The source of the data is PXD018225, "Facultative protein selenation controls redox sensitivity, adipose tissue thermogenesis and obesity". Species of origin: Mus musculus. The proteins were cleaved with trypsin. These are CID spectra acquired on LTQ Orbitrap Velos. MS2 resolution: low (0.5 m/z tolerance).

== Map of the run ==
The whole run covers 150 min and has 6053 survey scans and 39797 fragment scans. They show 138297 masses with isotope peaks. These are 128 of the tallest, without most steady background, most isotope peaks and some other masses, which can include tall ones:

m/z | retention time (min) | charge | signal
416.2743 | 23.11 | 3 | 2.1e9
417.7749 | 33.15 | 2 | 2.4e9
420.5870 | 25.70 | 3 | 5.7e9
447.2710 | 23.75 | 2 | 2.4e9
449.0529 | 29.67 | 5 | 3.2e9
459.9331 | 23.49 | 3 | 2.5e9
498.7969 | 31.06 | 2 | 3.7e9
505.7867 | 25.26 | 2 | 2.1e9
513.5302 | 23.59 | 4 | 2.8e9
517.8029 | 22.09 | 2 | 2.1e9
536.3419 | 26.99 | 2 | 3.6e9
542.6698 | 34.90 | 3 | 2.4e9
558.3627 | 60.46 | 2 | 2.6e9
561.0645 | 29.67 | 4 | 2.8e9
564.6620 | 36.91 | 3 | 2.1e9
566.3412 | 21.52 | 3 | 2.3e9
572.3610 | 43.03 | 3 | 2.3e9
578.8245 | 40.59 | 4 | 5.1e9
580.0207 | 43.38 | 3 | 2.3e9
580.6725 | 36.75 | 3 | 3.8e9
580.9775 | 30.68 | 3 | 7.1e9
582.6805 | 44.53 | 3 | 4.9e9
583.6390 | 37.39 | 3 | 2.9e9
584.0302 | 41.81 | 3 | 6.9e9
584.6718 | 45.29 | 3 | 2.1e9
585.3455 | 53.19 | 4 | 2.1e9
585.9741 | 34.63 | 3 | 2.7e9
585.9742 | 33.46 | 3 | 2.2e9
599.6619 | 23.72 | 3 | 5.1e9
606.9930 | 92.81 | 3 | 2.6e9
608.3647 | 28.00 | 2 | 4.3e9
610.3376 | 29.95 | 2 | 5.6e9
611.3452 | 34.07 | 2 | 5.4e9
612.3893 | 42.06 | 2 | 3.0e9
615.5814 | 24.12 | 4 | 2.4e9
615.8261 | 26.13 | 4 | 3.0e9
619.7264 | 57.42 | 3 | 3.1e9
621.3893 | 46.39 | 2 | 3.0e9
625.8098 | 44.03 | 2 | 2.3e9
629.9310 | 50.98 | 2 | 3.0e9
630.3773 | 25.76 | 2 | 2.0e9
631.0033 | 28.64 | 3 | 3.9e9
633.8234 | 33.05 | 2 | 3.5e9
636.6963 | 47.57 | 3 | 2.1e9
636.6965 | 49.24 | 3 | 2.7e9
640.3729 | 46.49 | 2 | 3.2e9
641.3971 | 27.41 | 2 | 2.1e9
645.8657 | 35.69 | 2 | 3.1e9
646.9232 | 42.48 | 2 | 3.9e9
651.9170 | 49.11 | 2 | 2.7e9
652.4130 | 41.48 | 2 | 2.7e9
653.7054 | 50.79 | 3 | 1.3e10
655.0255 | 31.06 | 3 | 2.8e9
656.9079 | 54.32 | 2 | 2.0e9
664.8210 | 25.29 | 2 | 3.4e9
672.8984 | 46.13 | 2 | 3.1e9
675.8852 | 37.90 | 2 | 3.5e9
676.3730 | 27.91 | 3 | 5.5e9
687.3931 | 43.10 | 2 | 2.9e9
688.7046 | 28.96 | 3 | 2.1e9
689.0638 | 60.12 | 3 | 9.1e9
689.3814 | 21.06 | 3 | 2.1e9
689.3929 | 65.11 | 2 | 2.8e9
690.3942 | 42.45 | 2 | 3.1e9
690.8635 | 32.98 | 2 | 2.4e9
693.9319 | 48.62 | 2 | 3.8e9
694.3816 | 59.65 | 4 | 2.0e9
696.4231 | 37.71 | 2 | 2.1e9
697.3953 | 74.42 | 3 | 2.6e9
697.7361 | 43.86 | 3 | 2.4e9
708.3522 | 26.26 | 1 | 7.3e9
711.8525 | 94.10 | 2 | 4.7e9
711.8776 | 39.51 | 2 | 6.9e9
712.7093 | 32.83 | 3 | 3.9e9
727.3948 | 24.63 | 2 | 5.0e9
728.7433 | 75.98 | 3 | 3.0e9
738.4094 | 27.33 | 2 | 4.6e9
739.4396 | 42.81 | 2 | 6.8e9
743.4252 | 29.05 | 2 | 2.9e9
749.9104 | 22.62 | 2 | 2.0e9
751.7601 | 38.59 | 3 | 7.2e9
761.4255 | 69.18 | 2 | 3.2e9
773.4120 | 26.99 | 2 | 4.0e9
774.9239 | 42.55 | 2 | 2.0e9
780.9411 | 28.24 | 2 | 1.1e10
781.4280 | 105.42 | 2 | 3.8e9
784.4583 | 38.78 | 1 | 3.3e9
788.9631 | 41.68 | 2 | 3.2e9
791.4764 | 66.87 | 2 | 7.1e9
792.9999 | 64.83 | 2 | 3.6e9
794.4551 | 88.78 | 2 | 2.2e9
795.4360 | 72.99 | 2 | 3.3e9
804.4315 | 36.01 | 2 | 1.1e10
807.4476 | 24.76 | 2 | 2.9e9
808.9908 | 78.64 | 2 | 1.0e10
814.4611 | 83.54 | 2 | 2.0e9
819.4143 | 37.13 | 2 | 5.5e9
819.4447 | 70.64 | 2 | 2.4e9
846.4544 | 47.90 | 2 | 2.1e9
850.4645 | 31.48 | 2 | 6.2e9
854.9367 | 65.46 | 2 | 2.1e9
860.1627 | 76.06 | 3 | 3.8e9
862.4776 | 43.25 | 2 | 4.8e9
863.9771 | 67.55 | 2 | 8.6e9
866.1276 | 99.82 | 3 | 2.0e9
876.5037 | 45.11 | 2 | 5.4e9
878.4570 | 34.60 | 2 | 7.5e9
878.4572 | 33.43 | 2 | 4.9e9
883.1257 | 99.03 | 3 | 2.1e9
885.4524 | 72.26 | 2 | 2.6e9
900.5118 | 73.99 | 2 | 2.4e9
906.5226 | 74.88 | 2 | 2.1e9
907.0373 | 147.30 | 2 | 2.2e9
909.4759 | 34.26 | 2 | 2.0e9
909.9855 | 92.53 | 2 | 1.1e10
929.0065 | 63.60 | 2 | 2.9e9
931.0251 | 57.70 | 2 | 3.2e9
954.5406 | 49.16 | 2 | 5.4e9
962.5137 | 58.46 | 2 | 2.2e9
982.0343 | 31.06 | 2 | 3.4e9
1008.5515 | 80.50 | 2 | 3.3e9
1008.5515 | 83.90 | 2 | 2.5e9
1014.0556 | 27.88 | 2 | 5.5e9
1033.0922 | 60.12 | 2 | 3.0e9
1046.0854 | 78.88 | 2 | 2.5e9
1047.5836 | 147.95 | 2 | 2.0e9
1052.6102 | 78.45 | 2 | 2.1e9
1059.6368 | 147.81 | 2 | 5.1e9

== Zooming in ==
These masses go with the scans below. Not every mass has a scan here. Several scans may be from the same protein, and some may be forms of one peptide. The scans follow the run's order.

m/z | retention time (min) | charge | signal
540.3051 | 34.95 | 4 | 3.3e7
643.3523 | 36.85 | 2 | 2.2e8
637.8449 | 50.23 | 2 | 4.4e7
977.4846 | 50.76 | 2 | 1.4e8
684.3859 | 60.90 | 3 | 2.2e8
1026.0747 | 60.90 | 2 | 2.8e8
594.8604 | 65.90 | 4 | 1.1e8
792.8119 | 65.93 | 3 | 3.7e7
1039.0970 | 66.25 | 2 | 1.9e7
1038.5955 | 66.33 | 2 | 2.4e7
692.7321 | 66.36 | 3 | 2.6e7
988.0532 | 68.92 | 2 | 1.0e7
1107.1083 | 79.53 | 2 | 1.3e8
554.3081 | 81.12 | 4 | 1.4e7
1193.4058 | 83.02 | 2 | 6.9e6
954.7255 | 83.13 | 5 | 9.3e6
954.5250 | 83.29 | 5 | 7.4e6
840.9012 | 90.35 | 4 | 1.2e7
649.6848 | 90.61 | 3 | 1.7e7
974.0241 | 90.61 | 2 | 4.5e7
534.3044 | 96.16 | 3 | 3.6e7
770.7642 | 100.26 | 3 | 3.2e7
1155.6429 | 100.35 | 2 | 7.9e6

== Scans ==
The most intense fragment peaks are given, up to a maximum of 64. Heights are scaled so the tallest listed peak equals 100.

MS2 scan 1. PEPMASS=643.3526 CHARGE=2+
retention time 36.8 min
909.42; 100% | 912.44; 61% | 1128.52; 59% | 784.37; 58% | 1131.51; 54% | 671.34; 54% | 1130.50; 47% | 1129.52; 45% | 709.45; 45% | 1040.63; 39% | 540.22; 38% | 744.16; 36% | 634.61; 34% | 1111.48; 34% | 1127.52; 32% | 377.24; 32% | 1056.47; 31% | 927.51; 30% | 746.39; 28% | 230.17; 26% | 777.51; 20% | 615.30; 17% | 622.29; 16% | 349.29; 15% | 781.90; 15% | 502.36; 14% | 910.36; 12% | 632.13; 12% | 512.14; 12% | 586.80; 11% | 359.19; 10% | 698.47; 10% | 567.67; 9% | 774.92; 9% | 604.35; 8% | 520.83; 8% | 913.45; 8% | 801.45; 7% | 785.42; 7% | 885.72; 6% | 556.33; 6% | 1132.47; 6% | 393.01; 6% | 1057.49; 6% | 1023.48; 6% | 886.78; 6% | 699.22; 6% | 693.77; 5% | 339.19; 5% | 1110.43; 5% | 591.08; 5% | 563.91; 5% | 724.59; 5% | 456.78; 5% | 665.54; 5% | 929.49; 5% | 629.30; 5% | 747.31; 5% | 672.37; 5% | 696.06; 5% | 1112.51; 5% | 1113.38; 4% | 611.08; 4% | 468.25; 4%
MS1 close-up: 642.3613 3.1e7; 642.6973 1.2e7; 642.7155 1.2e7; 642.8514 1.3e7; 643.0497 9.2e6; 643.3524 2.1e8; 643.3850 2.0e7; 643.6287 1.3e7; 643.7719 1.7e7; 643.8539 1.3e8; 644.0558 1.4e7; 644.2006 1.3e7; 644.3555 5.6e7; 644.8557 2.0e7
Peaks accounted for:
502.36: y4
615.30: y5 +L
746.39: y6 +M
909.42: y7 +Y
377.24: b1 +[TMT6plex]-F
540.22: b2 +Y
671.34: b3 +M
784.37: b4 +L
912.44: b5 +Q
1040.63: b6 +Q
1111.48: b7 +A
1023.48: b6-NH3
349.29: a1
512.14: a2
634.61: parent-H2O++
672.37: b3 isotope
747.31: y6 isotope
785.42: b4 isotope
910.36: y7 isotope
913.45: b5 isotope
1112.51: b7 isotope
Shortlist:
  [TMT6plex]-FYMLQQAR - 99%
Source protein: Utrophin (Utrn, E9Q6R7)

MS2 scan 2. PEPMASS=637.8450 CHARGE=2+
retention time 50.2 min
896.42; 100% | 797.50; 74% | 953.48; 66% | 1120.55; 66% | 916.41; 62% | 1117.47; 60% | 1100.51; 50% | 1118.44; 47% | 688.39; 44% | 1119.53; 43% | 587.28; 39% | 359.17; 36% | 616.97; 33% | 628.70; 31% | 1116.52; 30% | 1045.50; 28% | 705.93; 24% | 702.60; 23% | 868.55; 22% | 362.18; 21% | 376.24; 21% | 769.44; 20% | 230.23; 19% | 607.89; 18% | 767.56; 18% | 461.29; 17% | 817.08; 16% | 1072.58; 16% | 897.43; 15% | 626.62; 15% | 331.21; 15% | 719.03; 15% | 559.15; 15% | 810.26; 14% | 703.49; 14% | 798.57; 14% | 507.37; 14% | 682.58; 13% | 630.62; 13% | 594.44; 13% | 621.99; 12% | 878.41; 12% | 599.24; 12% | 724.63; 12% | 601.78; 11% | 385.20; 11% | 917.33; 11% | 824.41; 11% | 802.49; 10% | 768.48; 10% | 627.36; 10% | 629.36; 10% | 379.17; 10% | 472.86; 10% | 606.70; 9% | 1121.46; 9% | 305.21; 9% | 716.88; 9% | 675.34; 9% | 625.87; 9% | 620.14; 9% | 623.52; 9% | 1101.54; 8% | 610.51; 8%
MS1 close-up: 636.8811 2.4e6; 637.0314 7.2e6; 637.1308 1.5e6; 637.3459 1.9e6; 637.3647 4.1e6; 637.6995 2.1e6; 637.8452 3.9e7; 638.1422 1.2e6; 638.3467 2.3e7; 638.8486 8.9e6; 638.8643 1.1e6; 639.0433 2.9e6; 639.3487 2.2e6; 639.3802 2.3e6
Peaks accounted for:
379.17: y3 +GFR
688.39: y6 +PIV
916.41: y7 +C[Nethylmaleimide]
359.17: b1 +[TMT6plex]-E
587.28: b2 +C[Nethylmaleimide]
797.50: b4 +PI
896.42: b5 +V
953.48: b6 +G
1100.51: b7 +F
362.18: y3-NH3
878.41: b5-H2O
331.21: a1
559.15: a2
1072.58: a7
628.70: parent-H2O++
798.57: b4 isotope
897.43: b5 isotope
917.33: y7 isotope
1101.54: b7 isotope
Shortlist:
  [TMT6plex]-EC[Nethylmaleimide]PIVGFR - 99%
Source protein: Utrophin (Utrn, E9Q6R7)

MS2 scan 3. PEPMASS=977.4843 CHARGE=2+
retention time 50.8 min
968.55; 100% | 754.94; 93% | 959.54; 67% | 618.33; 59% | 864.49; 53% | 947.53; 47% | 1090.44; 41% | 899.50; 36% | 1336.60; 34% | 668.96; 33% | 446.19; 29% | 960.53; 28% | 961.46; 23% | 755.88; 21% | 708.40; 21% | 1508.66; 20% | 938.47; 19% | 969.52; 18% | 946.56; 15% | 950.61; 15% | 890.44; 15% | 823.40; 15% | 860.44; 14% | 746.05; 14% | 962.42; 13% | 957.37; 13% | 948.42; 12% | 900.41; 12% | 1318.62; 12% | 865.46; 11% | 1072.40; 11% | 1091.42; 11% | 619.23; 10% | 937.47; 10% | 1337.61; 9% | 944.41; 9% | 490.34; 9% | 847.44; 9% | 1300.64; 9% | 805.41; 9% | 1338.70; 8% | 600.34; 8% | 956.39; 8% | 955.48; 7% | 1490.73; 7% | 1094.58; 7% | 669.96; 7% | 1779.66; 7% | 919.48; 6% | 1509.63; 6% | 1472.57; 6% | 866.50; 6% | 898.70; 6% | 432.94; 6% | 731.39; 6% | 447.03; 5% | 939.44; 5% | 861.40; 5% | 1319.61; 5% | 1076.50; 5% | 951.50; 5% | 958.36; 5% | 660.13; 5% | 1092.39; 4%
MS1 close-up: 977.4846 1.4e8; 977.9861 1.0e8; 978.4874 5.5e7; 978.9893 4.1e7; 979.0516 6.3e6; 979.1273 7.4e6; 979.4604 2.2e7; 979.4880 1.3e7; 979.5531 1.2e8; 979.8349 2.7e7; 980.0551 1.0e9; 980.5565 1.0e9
Peaks accounted for:
708.40: y6
864.49: y7 +R
432.94: y7++
490.34: y8++ +D
1094.58: y9 +D
1336.60: y11 +IE
668.96: y11++
1508.66: y13 +GD
754.94: y13++
446.19: b2 +[TMT6plex]-TD
618.33: b4 +GD
731.39: b5 +I
860.44: b6 +E
1090.44: b8 +DD
890.44: b14++
847.44: y7-NH3
1076.50: y9-H2O
1318.62: y11-H2O
1490.73: y13-H2O
746.05: y13-H2O++
600.34: b4-H2O
957.37: b7-H2O
1072.40: b8-H2O
968.55: parent-H2O++
447.03: b2 isotope
619.23: b4 isotope
861.40: b6 isotope
865.46: y7 isotope
958.36: b7-H2O isotope
1091.42: b8 isotope
1337.61: y11 isotope
1509.63: y13 isotope
Shortlist:
  [TMT6plex]-TDGDIEDDRLAAMFR - 99%
Source protein: Acetyl-CoA carboxylase 1 (Acaca, Q5SWU9)

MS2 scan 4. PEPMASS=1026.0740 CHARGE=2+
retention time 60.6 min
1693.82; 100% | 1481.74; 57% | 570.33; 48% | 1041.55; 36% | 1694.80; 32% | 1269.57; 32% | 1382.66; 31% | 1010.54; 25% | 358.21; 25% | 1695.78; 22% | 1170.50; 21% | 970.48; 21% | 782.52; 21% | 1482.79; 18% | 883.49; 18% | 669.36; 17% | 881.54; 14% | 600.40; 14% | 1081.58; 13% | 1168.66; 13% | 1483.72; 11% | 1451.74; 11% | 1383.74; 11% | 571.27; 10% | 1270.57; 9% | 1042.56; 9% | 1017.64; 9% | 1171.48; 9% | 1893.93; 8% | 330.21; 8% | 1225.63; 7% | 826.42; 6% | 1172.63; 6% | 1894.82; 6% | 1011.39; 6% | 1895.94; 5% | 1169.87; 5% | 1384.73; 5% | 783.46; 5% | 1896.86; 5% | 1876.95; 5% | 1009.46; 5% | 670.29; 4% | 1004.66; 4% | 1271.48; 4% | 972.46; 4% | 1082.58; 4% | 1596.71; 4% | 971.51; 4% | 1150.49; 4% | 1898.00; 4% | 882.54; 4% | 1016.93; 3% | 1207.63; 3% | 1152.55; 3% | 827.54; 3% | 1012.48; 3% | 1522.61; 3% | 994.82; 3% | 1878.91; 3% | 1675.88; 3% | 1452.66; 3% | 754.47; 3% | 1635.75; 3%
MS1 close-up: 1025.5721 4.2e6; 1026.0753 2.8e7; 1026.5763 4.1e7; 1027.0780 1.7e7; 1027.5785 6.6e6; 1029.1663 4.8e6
Peaks accounted for:
600.40: y5
826.42: y7 +PE
883.49: y8 +G
970.48: y9 +S
1041.55: y10 +A
1170.50: y11 +E
1269.57: y12 +V
1382.66: y13 +I
1481.74: y14 +V
1596.71: y15 +D
1693.82: y16 +P
358.21: b1 +[TMT6plex]-Q
570.33: b3 +PD
669.36: b4 +V
782.52: b5 +I
881.54: b6 +V
1010.54: b7 +E
1081.58: b8 +A
1168.66: b9 +S
1225.63: b10 +G
1451.74: b12 +PE
1635.75: b14 +AI
1876.95: b16 +QI
1152.55: y11-H2O
1675.88: y16-H2O
1150.49: b9-H2O
1207.63: b10-H2O
330.21: a1
754.47: a5
571.27: b3 isotope
670.29: b4 isotope
783.46: b5 isotope
827.54: y7 isotope
882.54: b6 isotope
971.51: y9 isotope
1011.39: b7 isotope
1042.56: y10 isotope
1082.58: b8 isotope
1171.48: y11 isotope
1270.57: y12 isotope
1383.74: y13 isotope
1452.66: b12 isotope
1482.79: y14 isotope
1694.80: y16 isotope
Shortlist:
  [TMT6plex]-QPDVIVEASGPEAIQIR - 99%
Source protein: Utrophin (Utrn, E9Q6R7)

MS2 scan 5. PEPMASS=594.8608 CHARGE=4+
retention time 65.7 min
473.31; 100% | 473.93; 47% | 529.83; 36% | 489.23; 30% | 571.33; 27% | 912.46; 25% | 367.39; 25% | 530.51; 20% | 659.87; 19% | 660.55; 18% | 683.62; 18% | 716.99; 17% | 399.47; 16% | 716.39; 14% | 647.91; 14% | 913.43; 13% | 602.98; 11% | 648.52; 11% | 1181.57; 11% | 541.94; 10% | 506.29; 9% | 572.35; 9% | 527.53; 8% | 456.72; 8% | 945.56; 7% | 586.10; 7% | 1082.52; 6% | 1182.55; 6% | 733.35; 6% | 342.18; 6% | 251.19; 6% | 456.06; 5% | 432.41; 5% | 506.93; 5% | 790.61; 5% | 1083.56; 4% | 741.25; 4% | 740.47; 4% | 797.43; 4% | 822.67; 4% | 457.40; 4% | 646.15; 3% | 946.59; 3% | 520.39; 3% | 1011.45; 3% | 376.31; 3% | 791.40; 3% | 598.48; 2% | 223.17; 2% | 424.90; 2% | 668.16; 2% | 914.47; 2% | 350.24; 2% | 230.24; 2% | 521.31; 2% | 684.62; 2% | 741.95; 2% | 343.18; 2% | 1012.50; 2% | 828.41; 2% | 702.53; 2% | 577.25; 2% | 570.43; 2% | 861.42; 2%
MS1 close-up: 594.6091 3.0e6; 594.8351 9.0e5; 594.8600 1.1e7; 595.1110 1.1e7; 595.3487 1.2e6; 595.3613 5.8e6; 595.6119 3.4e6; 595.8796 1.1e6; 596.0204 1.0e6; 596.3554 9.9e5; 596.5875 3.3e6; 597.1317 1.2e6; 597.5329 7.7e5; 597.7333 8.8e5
Peaks accounted for:
376.31: y1 +K[TMT6plex]
367.39: y2++ +K[TMT6plex]
424.90: y3++ +D
945.56: y4 +P
473.31: y4++
529.83: y5++ +L
598.48: y6++ +H
647.91: y7++ +V
683.62: y8++ +A
489.23: y9+++ +V
790.61: y10++ +D
527.53: y10+++
602.98: y12+++ +PE
571.33: b3 +[TMT6plex]-LLD
797.43: b5 +PE
912.46: b6 +D
456.72: b6++
1011.45: b7 +V
506.29: b7++
1082.52: b8 +A
541.94: b8++
1181.57: b9 +V
659.87: b10++ +H
716.39: b11++ +L
822.67: b13++ +PD
572.35: b3 isotope
913.43: b6 isotope
946.59: y4 isotope
1012.50: b7 isotope
1083.56: b8 isotope
1182.55: b9 isotope
Shortlist:
  [TMT6plex]-LLDPEDVAVHLPDK[TMT6plex]K[TMT6plex] - 99%
Source protein: Utrophin (Utrn, E9Q6R7)

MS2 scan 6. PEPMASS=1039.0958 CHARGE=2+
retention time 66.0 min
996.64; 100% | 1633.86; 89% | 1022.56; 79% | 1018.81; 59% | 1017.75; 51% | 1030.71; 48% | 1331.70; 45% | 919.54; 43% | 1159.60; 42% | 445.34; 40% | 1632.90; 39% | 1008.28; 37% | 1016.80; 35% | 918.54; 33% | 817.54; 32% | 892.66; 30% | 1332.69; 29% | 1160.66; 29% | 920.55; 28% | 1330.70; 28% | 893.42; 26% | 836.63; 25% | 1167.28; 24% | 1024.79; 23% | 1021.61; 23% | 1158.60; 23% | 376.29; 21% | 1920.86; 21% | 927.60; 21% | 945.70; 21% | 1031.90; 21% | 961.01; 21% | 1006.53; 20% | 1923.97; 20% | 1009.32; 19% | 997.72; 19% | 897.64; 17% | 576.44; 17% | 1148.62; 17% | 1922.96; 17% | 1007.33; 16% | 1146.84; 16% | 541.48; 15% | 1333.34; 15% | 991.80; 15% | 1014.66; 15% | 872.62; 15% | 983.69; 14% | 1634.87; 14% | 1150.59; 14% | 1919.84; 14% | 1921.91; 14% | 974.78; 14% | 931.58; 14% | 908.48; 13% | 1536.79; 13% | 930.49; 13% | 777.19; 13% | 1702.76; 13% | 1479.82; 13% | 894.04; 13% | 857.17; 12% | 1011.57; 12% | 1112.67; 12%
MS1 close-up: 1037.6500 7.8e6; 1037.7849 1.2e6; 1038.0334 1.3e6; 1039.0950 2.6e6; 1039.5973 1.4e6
Peaks accounted for:
376.29: y1 +K[TMT6plex]
817.54: y5
918.54: y6 +T
1146.84: y8 +LD
445.34: b2 +[TMT6plex]-SQ
930.49: b7
1158.60: b9 +LD
Shortlist:
  [TMT6plex]-SQPGPAYLDTLNTLK[TMT6plex] as its M+1 isotope - 40%
  anything else - 60%
Source protein: Utrophin (Utrn, E9Q6R7), if the peptide is right

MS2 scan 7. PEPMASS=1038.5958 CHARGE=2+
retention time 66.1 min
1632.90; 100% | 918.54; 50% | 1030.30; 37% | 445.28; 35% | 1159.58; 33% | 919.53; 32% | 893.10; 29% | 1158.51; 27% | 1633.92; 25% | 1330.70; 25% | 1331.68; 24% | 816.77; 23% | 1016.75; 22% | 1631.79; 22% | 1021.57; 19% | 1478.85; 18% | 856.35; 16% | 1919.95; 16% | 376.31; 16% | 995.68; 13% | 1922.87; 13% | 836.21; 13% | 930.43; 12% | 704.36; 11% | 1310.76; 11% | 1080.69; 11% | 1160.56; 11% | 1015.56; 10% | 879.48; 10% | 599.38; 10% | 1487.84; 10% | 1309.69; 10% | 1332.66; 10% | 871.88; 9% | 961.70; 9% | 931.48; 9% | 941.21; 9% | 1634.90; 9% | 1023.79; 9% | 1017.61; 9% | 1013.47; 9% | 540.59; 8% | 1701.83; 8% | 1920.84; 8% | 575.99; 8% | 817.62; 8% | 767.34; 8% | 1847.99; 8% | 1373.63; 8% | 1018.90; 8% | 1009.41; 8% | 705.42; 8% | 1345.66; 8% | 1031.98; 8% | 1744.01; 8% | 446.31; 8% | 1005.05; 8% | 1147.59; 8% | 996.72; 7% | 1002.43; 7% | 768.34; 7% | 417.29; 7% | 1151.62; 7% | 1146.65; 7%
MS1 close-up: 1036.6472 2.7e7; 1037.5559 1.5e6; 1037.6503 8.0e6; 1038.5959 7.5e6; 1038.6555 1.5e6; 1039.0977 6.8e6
Peaks accounted for:
376.31: y1 +K[TMT6plex]
704.36: y4 +NTL
918.54: y6 +TL
1146.65: y8 +LD
1309.69: y9 +Y
1631.79: y13
445.28: b2 +[TMT6plex]-SQ
599.38: b4 +PG
767.34: b6 +PA
930.43: b7 +Y
1158.51: b9 +LD
417.29: a2
1015.56: y7-H2O or a8
446.31: b2 isotope
919.53: y6 isotope
Shortlist:
  [TMT6plex]-SQPGPAYLDTLNTLK[TMT6plex] - 99%
Source protein: Utrophin (Utrn, E9Q6R7)

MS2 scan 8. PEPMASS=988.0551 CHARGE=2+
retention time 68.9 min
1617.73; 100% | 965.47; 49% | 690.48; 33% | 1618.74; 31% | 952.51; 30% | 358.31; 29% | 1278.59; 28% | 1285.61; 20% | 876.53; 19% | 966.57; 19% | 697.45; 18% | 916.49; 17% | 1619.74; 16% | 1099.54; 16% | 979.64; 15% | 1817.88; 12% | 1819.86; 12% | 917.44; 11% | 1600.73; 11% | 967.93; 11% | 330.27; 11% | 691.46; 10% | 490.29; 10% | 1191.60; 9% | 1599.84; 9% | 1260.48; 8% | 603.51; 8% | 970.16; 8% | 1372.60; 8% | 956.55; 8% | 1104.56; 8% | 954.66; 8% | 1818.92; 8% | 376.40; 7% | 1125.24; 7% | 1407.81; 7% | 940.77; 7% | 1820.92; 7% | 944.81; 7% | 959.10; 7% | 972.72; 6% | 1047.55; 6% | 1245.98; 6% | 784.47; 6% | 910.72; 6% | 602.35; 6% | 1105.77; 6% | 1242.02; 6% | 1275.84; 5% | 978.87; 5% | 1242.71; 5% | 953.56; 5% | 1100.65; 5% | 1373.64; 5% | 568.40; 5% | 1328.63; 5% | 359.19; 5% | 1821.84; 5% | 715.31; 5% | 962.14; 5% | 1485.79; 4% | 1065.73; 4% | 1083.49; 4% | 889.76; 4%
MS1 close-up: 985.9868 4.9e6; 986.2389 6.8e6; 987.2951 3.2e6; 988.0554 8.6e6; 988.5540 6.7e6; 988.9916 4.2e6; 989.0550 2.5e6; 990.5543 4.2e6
Peaks accounted for:
376.40: y1 +K[TMT6plex]
490.29: y2 +N
603.51: y3 +L
690.48: y4 +S
876.53: y5 +W
1104.56: y7 +DL
1191.60: y8 +S
1278.59: y9 +S
1407.81: y10 +E
1617.73: y12 +PL
568.40: b3 +[TMT6plex]-QPL
697.45: b4 +E
784.47: b5 +S
1099.54: b8 +SDL
1285.61: b9 +W
1372.60: b10 +S
1485.79: b11 +L
1599.84: b12 +N
1600.73: y12-NH3
330.27: a1
358.31: b1 or y1-H2O
691.46: y4 isotope
1100.65: b8 isotope
1373.64: b10 isotope
1618.74: y12 isotope
Shortlist:
  [TMT6plex]-QPLESSDLWSLNK[TMT6plex] - 99%
Source protein: Multidrug resistance-associated protein 1 (Abcc1, O35379)

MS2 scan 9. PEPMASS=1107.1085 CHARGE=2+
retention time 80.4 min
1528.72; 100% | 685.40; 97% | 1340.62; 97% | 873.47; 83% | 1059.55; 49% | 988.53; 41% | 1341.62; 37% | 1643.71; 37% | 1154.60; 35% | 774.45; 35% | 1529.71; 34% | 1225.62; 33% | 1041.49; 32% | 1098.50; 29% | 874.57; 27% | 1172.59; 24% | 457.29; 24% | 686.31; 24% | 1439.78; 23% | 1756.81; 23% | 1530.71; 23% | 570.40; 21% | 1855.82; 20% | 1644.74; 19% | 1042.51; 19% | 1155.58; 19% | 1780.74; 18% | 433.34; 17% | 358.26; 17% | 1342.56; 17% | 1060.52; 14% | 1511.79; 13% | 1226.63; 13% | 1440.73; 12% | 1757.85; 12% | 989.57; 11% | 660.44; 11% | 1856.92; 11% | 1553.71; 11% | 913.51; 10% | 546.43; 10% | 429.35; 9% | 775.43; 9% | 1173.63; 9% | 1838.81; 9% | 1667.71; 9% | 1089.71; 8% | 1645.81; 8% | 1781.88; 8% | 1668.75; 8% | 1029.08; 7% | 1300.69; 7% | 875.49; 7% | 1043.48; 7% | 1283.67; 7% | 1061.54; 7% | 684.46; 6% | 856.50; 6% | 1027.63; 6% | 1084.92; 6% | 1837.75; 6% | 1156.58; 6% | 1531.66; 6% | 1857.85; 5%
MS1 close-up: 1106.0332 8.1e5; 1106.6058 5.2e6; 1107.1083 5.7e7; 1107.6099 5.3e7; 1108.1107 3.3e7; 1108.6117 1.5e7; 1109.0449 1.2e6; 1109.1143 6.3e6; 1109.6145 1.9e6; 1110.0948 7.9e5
Peaks accounted for:
433.34: y2 +GK[TMT6plex]
546.43: y3 +L
660.44: y4 +N
774.45: y5 +N
873.47: y6 +V
988.53: y7 +D
1059.55: y8 +A
1172.59: y9 +L
1300.69: y10 +Q
1528.72: y11 +C[Nethylmaleimide]
1643.71: y12 +D
1756.81: y13 +I
1855.82: y14 +V
457.29: b2 +[TMT6plex]-QV
570.40: b3 +I
685.40: b4 +D
913.51: b5 +C[Nethylmaleimide]
1041.49: b6 +Q
1154.60: b7 +L
1225.62: b8 +A
1340.62: b9 +D
1439.78: b10 +V
1553.71: b11 +N
1667.71: b12 +N
1780.74: b13 +L
1837.75: b14 +G
856.50: y6-NH3
1283.67: y10-NH3
1511.79: y11-NH3
429.35: a2
358.26: b1 or y1-H2O
686.31: b4 isotope
775.43: y5 isotope
874.57: y6 isotope
989.57: y7 isotope
1060.52: y8 isotope
1173.63: y9 isotope
1226.63: b8 isotope
1341.62: b9 isotope
1440.73: b10 isotope
1529.71: y11 isotope
1644.74: y12 isotope
1668.75: b12 isotope
1757.85: y13 isotope
1781.88: b13 isotope
1856.92: y14 isotope
Shortlist:
  [TMT6plex]-QVIDC[Nethylmaleimide]QLADVNNLGK[TMT6plex] - 99%
Source protein: Cytosol aminopeptidase (Lap3, Q9CPY7)

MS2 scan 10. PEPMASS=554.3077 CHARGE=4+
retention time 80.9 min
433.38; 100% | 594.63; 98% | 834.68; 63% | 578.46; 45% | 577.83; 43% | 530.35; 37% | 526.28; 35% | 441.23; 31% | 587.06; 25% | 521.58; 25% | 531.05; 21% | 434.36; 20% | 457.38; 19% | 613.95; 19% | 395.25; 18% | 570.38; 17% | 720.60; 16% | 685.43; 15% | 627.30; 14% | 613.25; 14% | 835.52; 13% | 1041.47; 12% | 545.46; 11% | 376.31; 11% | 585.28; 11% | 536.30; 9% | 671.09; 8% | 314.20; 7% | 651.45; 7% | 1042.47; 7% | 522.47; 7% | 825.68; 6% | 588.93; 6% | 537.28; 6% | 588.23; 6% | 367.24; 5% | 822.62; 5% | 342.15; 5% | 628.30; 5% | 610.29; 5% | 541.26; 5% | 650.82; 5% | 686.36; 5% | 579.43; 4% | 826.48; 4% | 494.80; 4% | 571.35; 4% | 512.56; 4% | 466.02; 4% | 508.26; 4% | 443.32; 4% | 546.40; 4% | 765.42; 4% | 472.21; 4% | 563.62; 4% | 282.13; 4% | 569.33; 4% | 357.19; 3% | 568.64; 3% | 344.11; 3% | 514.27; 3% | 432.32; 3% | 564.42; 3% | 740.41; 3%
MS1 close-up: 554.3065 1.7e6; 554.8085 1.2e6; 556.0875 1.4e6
Peaks accounted for:
376.31: y1 +K[TMT6plex]
433.38: y2 +G
494.80: y7++
530.35: y8++ +A
587.06: y9++ +L
650.82: y10++ +Q
822.62: y12++ +DC[Nethylmaleimide]
457.38: b2 +[TMT6plex]-QV
570.38: b3 +I
685.43: b4 +D
1041.47: b6 +C[Nethylmaleimide]Q
577.83: b7++ +L
613.25: b8++ +A
720.60: b10++ +DV
834.68: b12++ +NN
434.36: y2 isotope
571.35: b3 isotope
686.36: b4 isotope
1042.47: b6 isotope
Shortlist:
  [TMT6plex]-QVIDC[Nethylmaleimide]QLADVNNLGK[TMT6plex] as its M+1 isotope - 98%
Source protein: Cytosol aminopeptidase (Lap3, Q9CPY7)

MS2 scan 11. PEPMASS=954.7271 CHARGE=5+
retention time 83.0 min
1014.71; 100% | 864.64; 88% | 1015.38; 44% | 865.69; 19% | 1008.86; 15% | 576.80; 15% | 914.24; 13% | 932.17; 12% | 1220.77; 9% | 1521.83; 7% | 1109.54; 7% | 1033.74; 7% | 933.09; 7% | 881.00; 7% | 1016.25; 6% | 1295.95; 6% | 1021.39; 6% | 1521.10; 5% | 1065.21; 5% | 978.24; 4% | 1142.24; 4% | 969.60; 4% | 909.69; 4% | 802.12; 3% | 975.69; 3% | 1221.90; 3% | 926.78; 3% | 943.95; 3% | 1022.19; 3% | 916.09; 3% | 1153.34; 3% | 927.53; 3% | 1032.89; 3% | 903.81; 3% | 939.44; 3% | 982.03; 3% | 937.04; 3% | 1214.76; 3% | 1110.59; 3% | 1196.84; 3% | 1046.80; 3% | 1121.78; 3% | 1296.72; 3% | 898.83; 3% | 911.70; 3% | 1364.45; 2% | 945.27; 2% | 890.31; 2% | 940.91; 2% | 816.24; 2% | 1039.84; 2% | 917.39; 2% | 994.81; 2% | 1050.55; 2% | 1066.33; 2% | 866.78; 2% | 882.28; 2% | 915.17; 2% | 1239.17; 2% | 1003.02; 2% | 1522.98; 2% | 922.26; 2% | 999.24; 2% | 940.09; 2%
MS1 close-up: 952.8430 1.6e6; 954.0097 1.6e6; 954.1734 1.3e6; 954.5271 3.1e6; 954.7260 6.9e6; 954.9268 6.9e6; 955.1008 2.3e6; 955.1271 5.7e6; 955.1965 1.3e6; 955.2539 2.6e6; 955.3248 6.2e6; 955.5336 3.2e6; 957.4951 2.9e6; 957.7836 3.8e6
Peaks accounted for:
1046.80: y5
864.64: y11++
914.24: y12++ +V
909.69: b7
1109.54: b9 +AE
1015.38: y22-H2O+++
1110.59: b9 isotope
Shortlist:
  [TMT6plex]-TLPPAISAEPSITLSK[TMT6plex]GDSDNSSSQVPPMLQDTDK[TMT6plex]PK[TMT6plex] as its M+1 isotope - 85%
  anything else - 15%
Source protein: Protein LYRIC (Mtdh, Q80WJ7)

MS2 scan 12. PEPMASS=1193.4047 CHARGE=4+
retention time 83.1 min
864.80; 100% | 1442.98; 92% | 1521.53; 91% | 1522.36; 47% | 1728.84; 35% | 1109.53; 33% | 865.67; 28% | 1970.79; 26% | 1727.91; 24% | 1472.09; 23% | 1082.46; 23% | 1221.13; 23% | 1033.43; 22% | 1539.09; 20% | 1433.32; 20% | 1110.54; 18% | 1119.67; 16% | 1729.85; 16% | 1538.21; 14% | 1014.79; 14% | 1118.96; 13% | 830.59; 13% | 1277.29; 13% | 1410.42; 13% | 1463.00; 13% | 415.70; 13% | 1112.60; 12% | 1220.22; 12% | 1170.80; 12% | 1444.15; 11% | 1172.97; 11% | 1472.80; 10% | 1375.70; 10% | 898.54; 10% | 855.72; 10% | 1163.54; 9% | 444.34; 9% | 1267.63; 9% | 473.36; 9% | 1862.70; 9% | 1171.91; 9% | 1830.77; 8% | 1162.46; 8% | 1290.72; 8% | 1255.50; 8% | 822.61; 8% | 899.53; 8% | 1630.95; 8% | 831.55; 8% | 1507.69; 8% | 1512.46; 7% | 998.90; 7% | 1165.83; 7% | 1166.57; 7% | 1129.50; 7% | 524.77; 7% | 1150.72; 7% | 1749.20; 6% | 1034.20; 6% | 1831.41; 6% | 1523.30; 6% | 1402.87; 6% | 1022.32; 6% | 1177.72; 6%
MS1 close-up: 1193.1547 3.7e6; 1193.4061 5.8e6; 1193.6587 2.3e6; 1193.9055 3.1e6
Peaks accounted for:
473.36: y2 +PK[TMT6plex]
830.59: y3 +K[TMT6plex]
415.70: y3++
1402.87: y8
1630.95: y10 +PM
1727.91: y11 +P
864.80: y11++
1165.83: y17++
1830.77: y28++
1410.42: y34+++
444.34: b2 +[TMT6plex]-TL
822.61: b6
1109.53: b9 +SAE
1507.69: b13
1033.43: b16++ +LSK[TMT6plex]
1118.96: b18++ +GD
1162.46: b19++ +S
1220.22: b20++ +D
1277.29: b21++ +N
1472.09: b25++
1521.53: b26++ +V
1463.00: b25-H2O++
1512.46: b26-H2O++
831.55: y3 isotope
1110.54: b9 isotope
Shortlist:
  [TMT6plex]-TLPPAISAEPSITLSK[TMT6plex]GDSDNSSSQVPPMLQDTDK[TMT6plex]PK[TMT6plex] as its M+2 isotope - 75%
  [TMT6plex]-TLPPAISAEPSITLSK[TMT6plex]GDSDN[Deamidated]SSSQVPPMLQDTDK[TMT6plex]PK[TMT6plex] as its M+1 isotope - 5%
  anything else - 20%
The extra dalton could be deamidation or an isotope peak.
Source protein: Protein LYRIC (Mtdh, Q80WJ7)

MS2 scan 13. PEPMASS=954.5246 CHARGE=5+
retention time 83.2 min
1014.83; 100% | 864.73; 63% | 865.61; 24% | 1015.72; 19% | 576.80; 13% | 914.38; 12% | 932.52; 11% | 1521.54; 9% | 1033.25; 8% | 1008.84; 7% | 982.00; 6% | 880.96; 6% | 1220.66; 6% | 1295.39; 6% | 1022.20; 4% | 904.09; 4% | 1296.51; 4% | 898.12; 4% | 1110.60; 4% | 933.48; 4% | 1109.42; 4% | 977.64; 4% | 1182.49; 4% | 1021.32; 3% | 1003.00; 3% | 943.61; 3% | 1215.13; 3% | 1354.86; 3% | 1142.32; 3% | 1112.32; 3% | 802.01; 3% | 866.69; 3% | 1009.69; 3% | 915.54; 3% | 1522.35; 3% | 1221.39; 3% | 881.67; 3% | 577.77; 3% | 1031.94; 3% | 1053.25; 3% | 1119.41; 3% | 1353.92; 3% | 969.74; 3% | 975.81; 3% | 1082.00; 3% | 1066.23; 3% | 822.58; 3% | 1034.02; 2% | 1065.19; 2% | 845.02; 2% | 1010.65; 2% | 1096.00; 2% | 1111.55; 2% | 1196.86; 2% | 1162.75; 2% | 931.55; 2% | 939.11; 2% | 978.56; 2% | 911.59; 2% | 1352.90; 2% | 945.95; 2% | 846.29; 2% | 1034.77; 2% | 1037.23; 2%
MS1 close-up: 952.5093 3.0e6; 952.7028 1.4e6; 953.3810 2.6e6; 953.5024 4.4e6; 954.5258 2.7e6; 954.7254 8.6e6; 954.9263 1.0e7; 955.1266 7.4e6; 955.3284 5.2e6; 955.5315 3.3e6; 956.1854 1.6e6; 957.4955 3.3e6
Peaks accounted for:
864.73: y11++
914.38: y12++ +V
822.58: b6
1162.75: b19++
1521.54: b26++
Shortlist:
  [TMT6plex]-TLPPAISAEPSITLSK[TMT6plex]GDSDNSSSQVPPMLQDTDK[TMT6plex]PK[TMT6plex] - 90%
Source protein: Protein LYRIC (Mtdh, Q80WJ7)

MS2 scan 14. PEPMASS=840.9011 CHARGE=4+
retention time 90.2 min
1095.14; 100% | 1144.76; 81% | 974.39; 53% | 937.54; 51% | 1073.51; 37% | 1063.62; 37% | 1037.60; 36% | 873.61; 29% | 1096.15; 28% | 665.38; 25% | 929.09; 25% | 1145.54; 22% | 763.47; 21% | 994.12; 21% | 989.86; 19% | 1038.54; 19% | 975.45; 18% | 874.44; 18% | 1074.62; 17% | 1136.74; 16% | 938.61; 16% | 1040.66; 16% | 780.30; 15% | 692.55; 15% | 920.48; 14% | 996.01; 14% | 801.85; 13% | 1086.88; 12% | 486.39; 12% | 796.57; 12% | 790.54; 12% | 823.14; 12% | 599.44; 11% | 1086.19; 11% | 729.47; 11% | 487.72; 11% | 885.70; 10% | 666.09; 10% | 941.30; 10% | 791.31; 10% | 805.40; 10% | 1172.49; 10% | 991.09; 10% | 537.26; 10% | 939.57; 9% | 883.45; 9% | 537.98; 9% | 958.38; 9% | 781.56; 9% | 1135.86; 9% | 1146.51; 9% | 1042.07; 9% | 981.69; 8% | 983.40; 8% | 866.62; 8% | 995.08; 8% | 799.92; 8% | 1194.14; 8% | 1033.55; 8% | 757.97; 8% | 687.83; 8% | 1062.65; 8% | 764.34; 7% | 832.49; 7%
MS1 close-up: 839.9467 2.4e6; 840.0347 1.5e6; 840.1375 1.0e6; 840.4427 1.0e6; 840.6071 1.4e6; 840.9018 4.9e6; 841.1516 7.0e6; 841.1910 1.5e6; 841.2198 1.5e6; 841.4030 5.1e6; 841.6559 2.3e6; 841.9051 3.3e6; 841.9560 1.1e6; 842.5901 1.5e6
Peaks accounted for:
780.30: y12++
873.61: y13++ +W
937.54: y14++ +Q
994.12: y15++ +L
1037.60: y16++ +S
1095.14: y17++ +D
1144.76: y18++ +V
1194.14: y19++ +V
486.39: b2 +[TMT6plex]-QQ
599.44: b3 +L
974.39: b6 +EDM
1073.51: b7 +V
1172.49: b8 +V
687.83: b10++ +DS
975.45: b6 isotope
1074.62: b7 isotope
Shortlist:
  [TMT6plex]-QQLEDMVVDSLQWDDHREETEELMR - 99%
Source protein: Utrophin (Utrn, E9Q6R7)

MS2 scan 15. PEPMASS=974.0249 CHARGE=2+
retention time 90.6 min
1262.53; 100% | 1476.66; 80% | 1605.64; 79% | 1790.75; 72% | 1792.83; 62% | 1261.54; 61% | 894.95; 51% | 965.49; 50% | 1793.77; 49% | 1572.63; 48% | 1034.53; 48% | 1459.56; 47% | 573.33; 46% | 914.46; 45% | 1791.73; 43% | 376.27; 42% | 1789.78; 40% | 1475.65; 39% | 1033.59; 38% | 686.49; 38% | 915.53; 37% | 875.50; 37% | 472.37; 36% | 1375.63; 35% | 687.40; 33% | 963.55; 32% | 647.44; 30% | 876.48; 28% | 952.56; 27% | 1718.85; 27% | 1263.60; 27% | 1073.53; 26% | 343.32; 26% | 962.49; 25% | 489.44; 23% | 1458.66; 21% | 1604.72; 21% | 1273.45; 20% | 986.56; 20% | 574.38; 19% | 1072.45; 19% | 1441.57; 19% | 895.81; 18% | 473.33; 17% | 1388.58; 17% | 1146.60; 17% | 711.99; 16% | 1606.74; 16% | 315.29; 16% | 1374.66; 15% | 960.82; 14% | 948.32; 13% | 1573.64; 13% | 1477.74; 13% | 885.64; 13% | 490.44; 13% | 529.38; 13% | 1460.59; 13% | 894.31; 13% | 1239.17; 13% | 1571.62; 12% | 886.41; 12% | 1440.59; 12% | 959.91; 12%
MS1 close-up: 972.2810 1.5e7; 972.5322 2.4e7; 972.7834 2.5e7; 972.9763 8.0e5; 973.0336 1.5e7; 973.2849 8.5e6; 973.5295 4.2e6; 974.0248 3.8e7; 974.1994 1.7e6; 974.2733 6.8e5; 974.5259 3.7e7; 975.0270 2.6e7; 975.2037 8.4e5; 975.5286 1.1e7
Peaks accounted for:
376.27: y1 +K[TMT6plex]
489.44: y2 +L
647.44: y4 +SA
875.50: y5 +C[Nethylmaleimide]
962.49: y6 +S
1033.59: y7 +A
1261.54: y8 +C[Nethylmaleimide]
1374.66: y9 +L
1475.65: y10 +T
1604.72: y11 +E
343.32: b1 +[TMT6plex]-I
472.37: b2 +E
573.33: b3 +T
686.49: b4 +L
914.46: b5 +C[Nethylmaleimide]
1072.45: b7 +AS
1458.66: b10 +C[Nethylmaleimide]SA
1571.62: b11 +L
1440.59: b10-H2O
315.29: a1
965.49: parent-H2O++
574.38: b3 isotope
Shortlist:
  [TMT6plex]-IETLC[Nethylmaleimide]ASC[Nethylmaleimide]SALK[TMT6plex] - 99%
Source protein: Utrophin (Utrn, E9Q6R7)

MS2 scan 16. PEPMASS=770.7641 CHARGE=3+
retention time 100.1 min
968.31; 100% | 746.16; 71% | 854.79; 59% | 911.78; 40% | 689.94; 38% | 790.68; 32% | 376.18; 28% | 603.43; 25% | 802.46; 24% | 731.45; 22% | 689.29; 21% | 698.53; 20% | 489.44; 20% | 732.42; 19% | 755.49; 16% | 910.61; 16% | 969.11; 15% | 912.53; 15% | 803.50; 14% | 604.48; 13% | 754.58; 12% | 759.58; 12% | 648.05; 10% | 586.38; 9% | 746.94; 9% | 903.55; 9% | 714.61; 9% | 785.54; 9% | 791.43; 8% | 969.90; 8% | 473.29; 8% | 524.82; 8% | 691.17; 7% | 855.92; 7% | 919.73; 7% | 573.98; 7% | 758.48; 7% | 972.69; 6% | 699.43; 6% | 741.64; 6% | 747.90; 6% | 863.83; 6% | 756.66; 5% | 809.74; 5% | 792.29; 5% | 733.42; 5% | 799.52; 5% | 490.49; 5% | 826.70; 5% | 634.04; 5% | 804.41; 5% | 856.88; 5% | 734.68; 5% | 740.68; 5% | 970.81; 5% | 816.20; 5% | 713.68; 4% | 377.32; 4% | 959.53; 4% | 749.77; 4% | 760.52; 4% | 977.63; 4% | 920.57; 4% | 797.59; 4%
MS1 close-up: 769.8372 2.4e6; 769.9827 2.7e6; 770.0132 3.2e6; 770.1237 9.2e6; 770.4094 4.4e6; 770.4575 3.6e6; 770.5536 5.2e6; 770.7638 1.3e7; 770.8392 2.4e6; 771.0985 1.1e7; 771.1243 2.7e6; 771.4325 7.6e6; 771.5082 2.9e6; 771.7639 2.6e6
Peaks accounted for:
376.18: y1 +K[TMT6plex]
489.44: y2 +L
603.43: y3 +N
731.45: y4 +Q
802.46: y5 +A
746.16: y10++
972.69: y14++
648.05: b8++
698.53: b9++ +T
790.68: b11++ +LA
854.79: b12++ +Q
911.78: b13++ +N
968.31: b14++ +L
586.38: y3-NH3
785.54: y5-NH3
689.29: b9-H2O++
377.32: y1 isotope
490.49: y2 isotope
604.48: y3 isotope
Shortlist:
  [TMT6plex]-HPQLDC[Nethylmaleimide]VFTLAQNLK[TMT6plex] - 99%
Source protein: Utrophin (Utrn, E9Q6R7)

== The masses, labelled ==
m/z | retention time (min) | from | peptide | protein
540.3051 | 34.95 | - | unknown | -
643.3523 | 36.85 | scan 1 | [TMT6plex]-FYMLQQAR | Utrn
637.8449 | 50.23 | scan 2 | [TMT6plex]-EC[Nethylmaleimide]PIVGFR | Utrn
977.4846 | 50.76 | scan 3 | [TMT6plex]-TDGDIEDDRLAAMFR | Acaca
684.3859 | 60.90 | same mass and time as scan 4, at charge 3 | [TMT6plex]-QPDVIVEASGPEAIQIR | Utrn
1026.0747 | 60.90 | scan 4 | [TMT6plex]-QPDVIVEASGPEAIQIR | Utrn
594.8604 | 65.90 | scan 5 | [TMT6plex]-LLDPEDVAVHLPDK[TMT6plex]K[TMT6plex] | Utrn
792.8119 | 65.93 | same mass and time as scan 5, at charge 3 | [TMT6plex]-LLDPEDVAVHLPDK[TMT6plex]K[TMT6plex] | Utrn
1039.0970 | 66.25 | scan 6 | [TMT6plex]-SQPGPAYLDTLNTLK[TMT6plex] as its M+1 isotope (only a guess) | Utrn, if the peptide is right
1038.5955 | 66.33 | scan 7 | [TMT6plex]-SQPGPAYLDTLNTLK[TMT6plex] | Utrn
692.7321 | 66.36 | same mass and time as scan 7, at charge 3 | [TMT6plex]-SQPGPAYLDTLNTLK[TMT6plex] | Utrn
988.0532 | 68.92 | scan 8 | [TMT6plex]-QPLESSDLWSLNK[TMT6plex] | Abcc1
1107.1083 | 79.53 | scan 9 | [TMT6plex]-QVIDC[Nethylmaleimide]QLADVNNLGK[TMT6plex] | Lap3
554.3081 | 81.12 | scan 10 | [TMT6plex]-QVIDC[Nethylmaleimide]QLADVNNLGK[TMT6plex] as its M+1 isotope | Lap3
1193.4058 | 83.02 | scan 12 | [TMT6plex]-TLPPAISAEPSITLSK[TMT6plex]GDSDNSSSQVPPMLQDTDK[TMT6plex]PK[TMT6plex] as its M+2 isotope (uncertain) | Mtdh
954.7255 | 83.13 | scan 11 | [TMT6plex]-TLPPAISAEPSITLSK[TMT6plex]GDSDNSSSQVPPMLQDTDK[TMT6plex]PK[TMT6plex] as its M+1 isotope | Mtdh
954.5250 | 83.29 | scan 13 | [TMT6plex]-TLPPAISAEPSITLSK[TMT6plex]GDSDNSSSQVPPMLQDTDK[TMT6plex]PK[TMT6plex] | Mtdh
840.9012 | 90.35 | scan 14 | [TMT6plex]-QQLEDMVVDSLQWDDHREETEELMR | Utrn
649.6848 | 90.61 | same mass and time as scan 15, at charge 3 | [TMT6plex]-IETLC[Nethylmaleimide]ASC[Nethylmaleimide]SALK[TMT6plex] | Utrn
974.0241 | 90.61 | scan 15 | [TMT6plex]-IETLC[Nethylmaleimide]ASC[Nethylmaleimide]SALK[TMT6plex] | Utrn
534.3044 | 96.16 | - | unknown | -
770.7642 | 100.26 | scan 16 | [TMT6plex]-HPQLDC[Nethylmaleimide]VFTLAQNLK[TMT6plex] | Utrn
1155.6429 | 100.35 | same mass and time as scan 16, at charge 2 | [TMT6plex]-HPQLDC[Nethylmaleimide]VFTLAQNLK[TMT6plex] | Utrn

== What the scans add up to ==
- Scans 1, 2, 4, 5, 7, 14, 15 and 16: 8 peptides of Utrophin (Utrn, E9Q6R7). These scans cover residues 227-241, 855-866, 906-920, 1931-1947, 2278-2292, 2327-2351, 2357-2364 and 3073-3080 of its 3430 residues. Scan 6 may belong here too.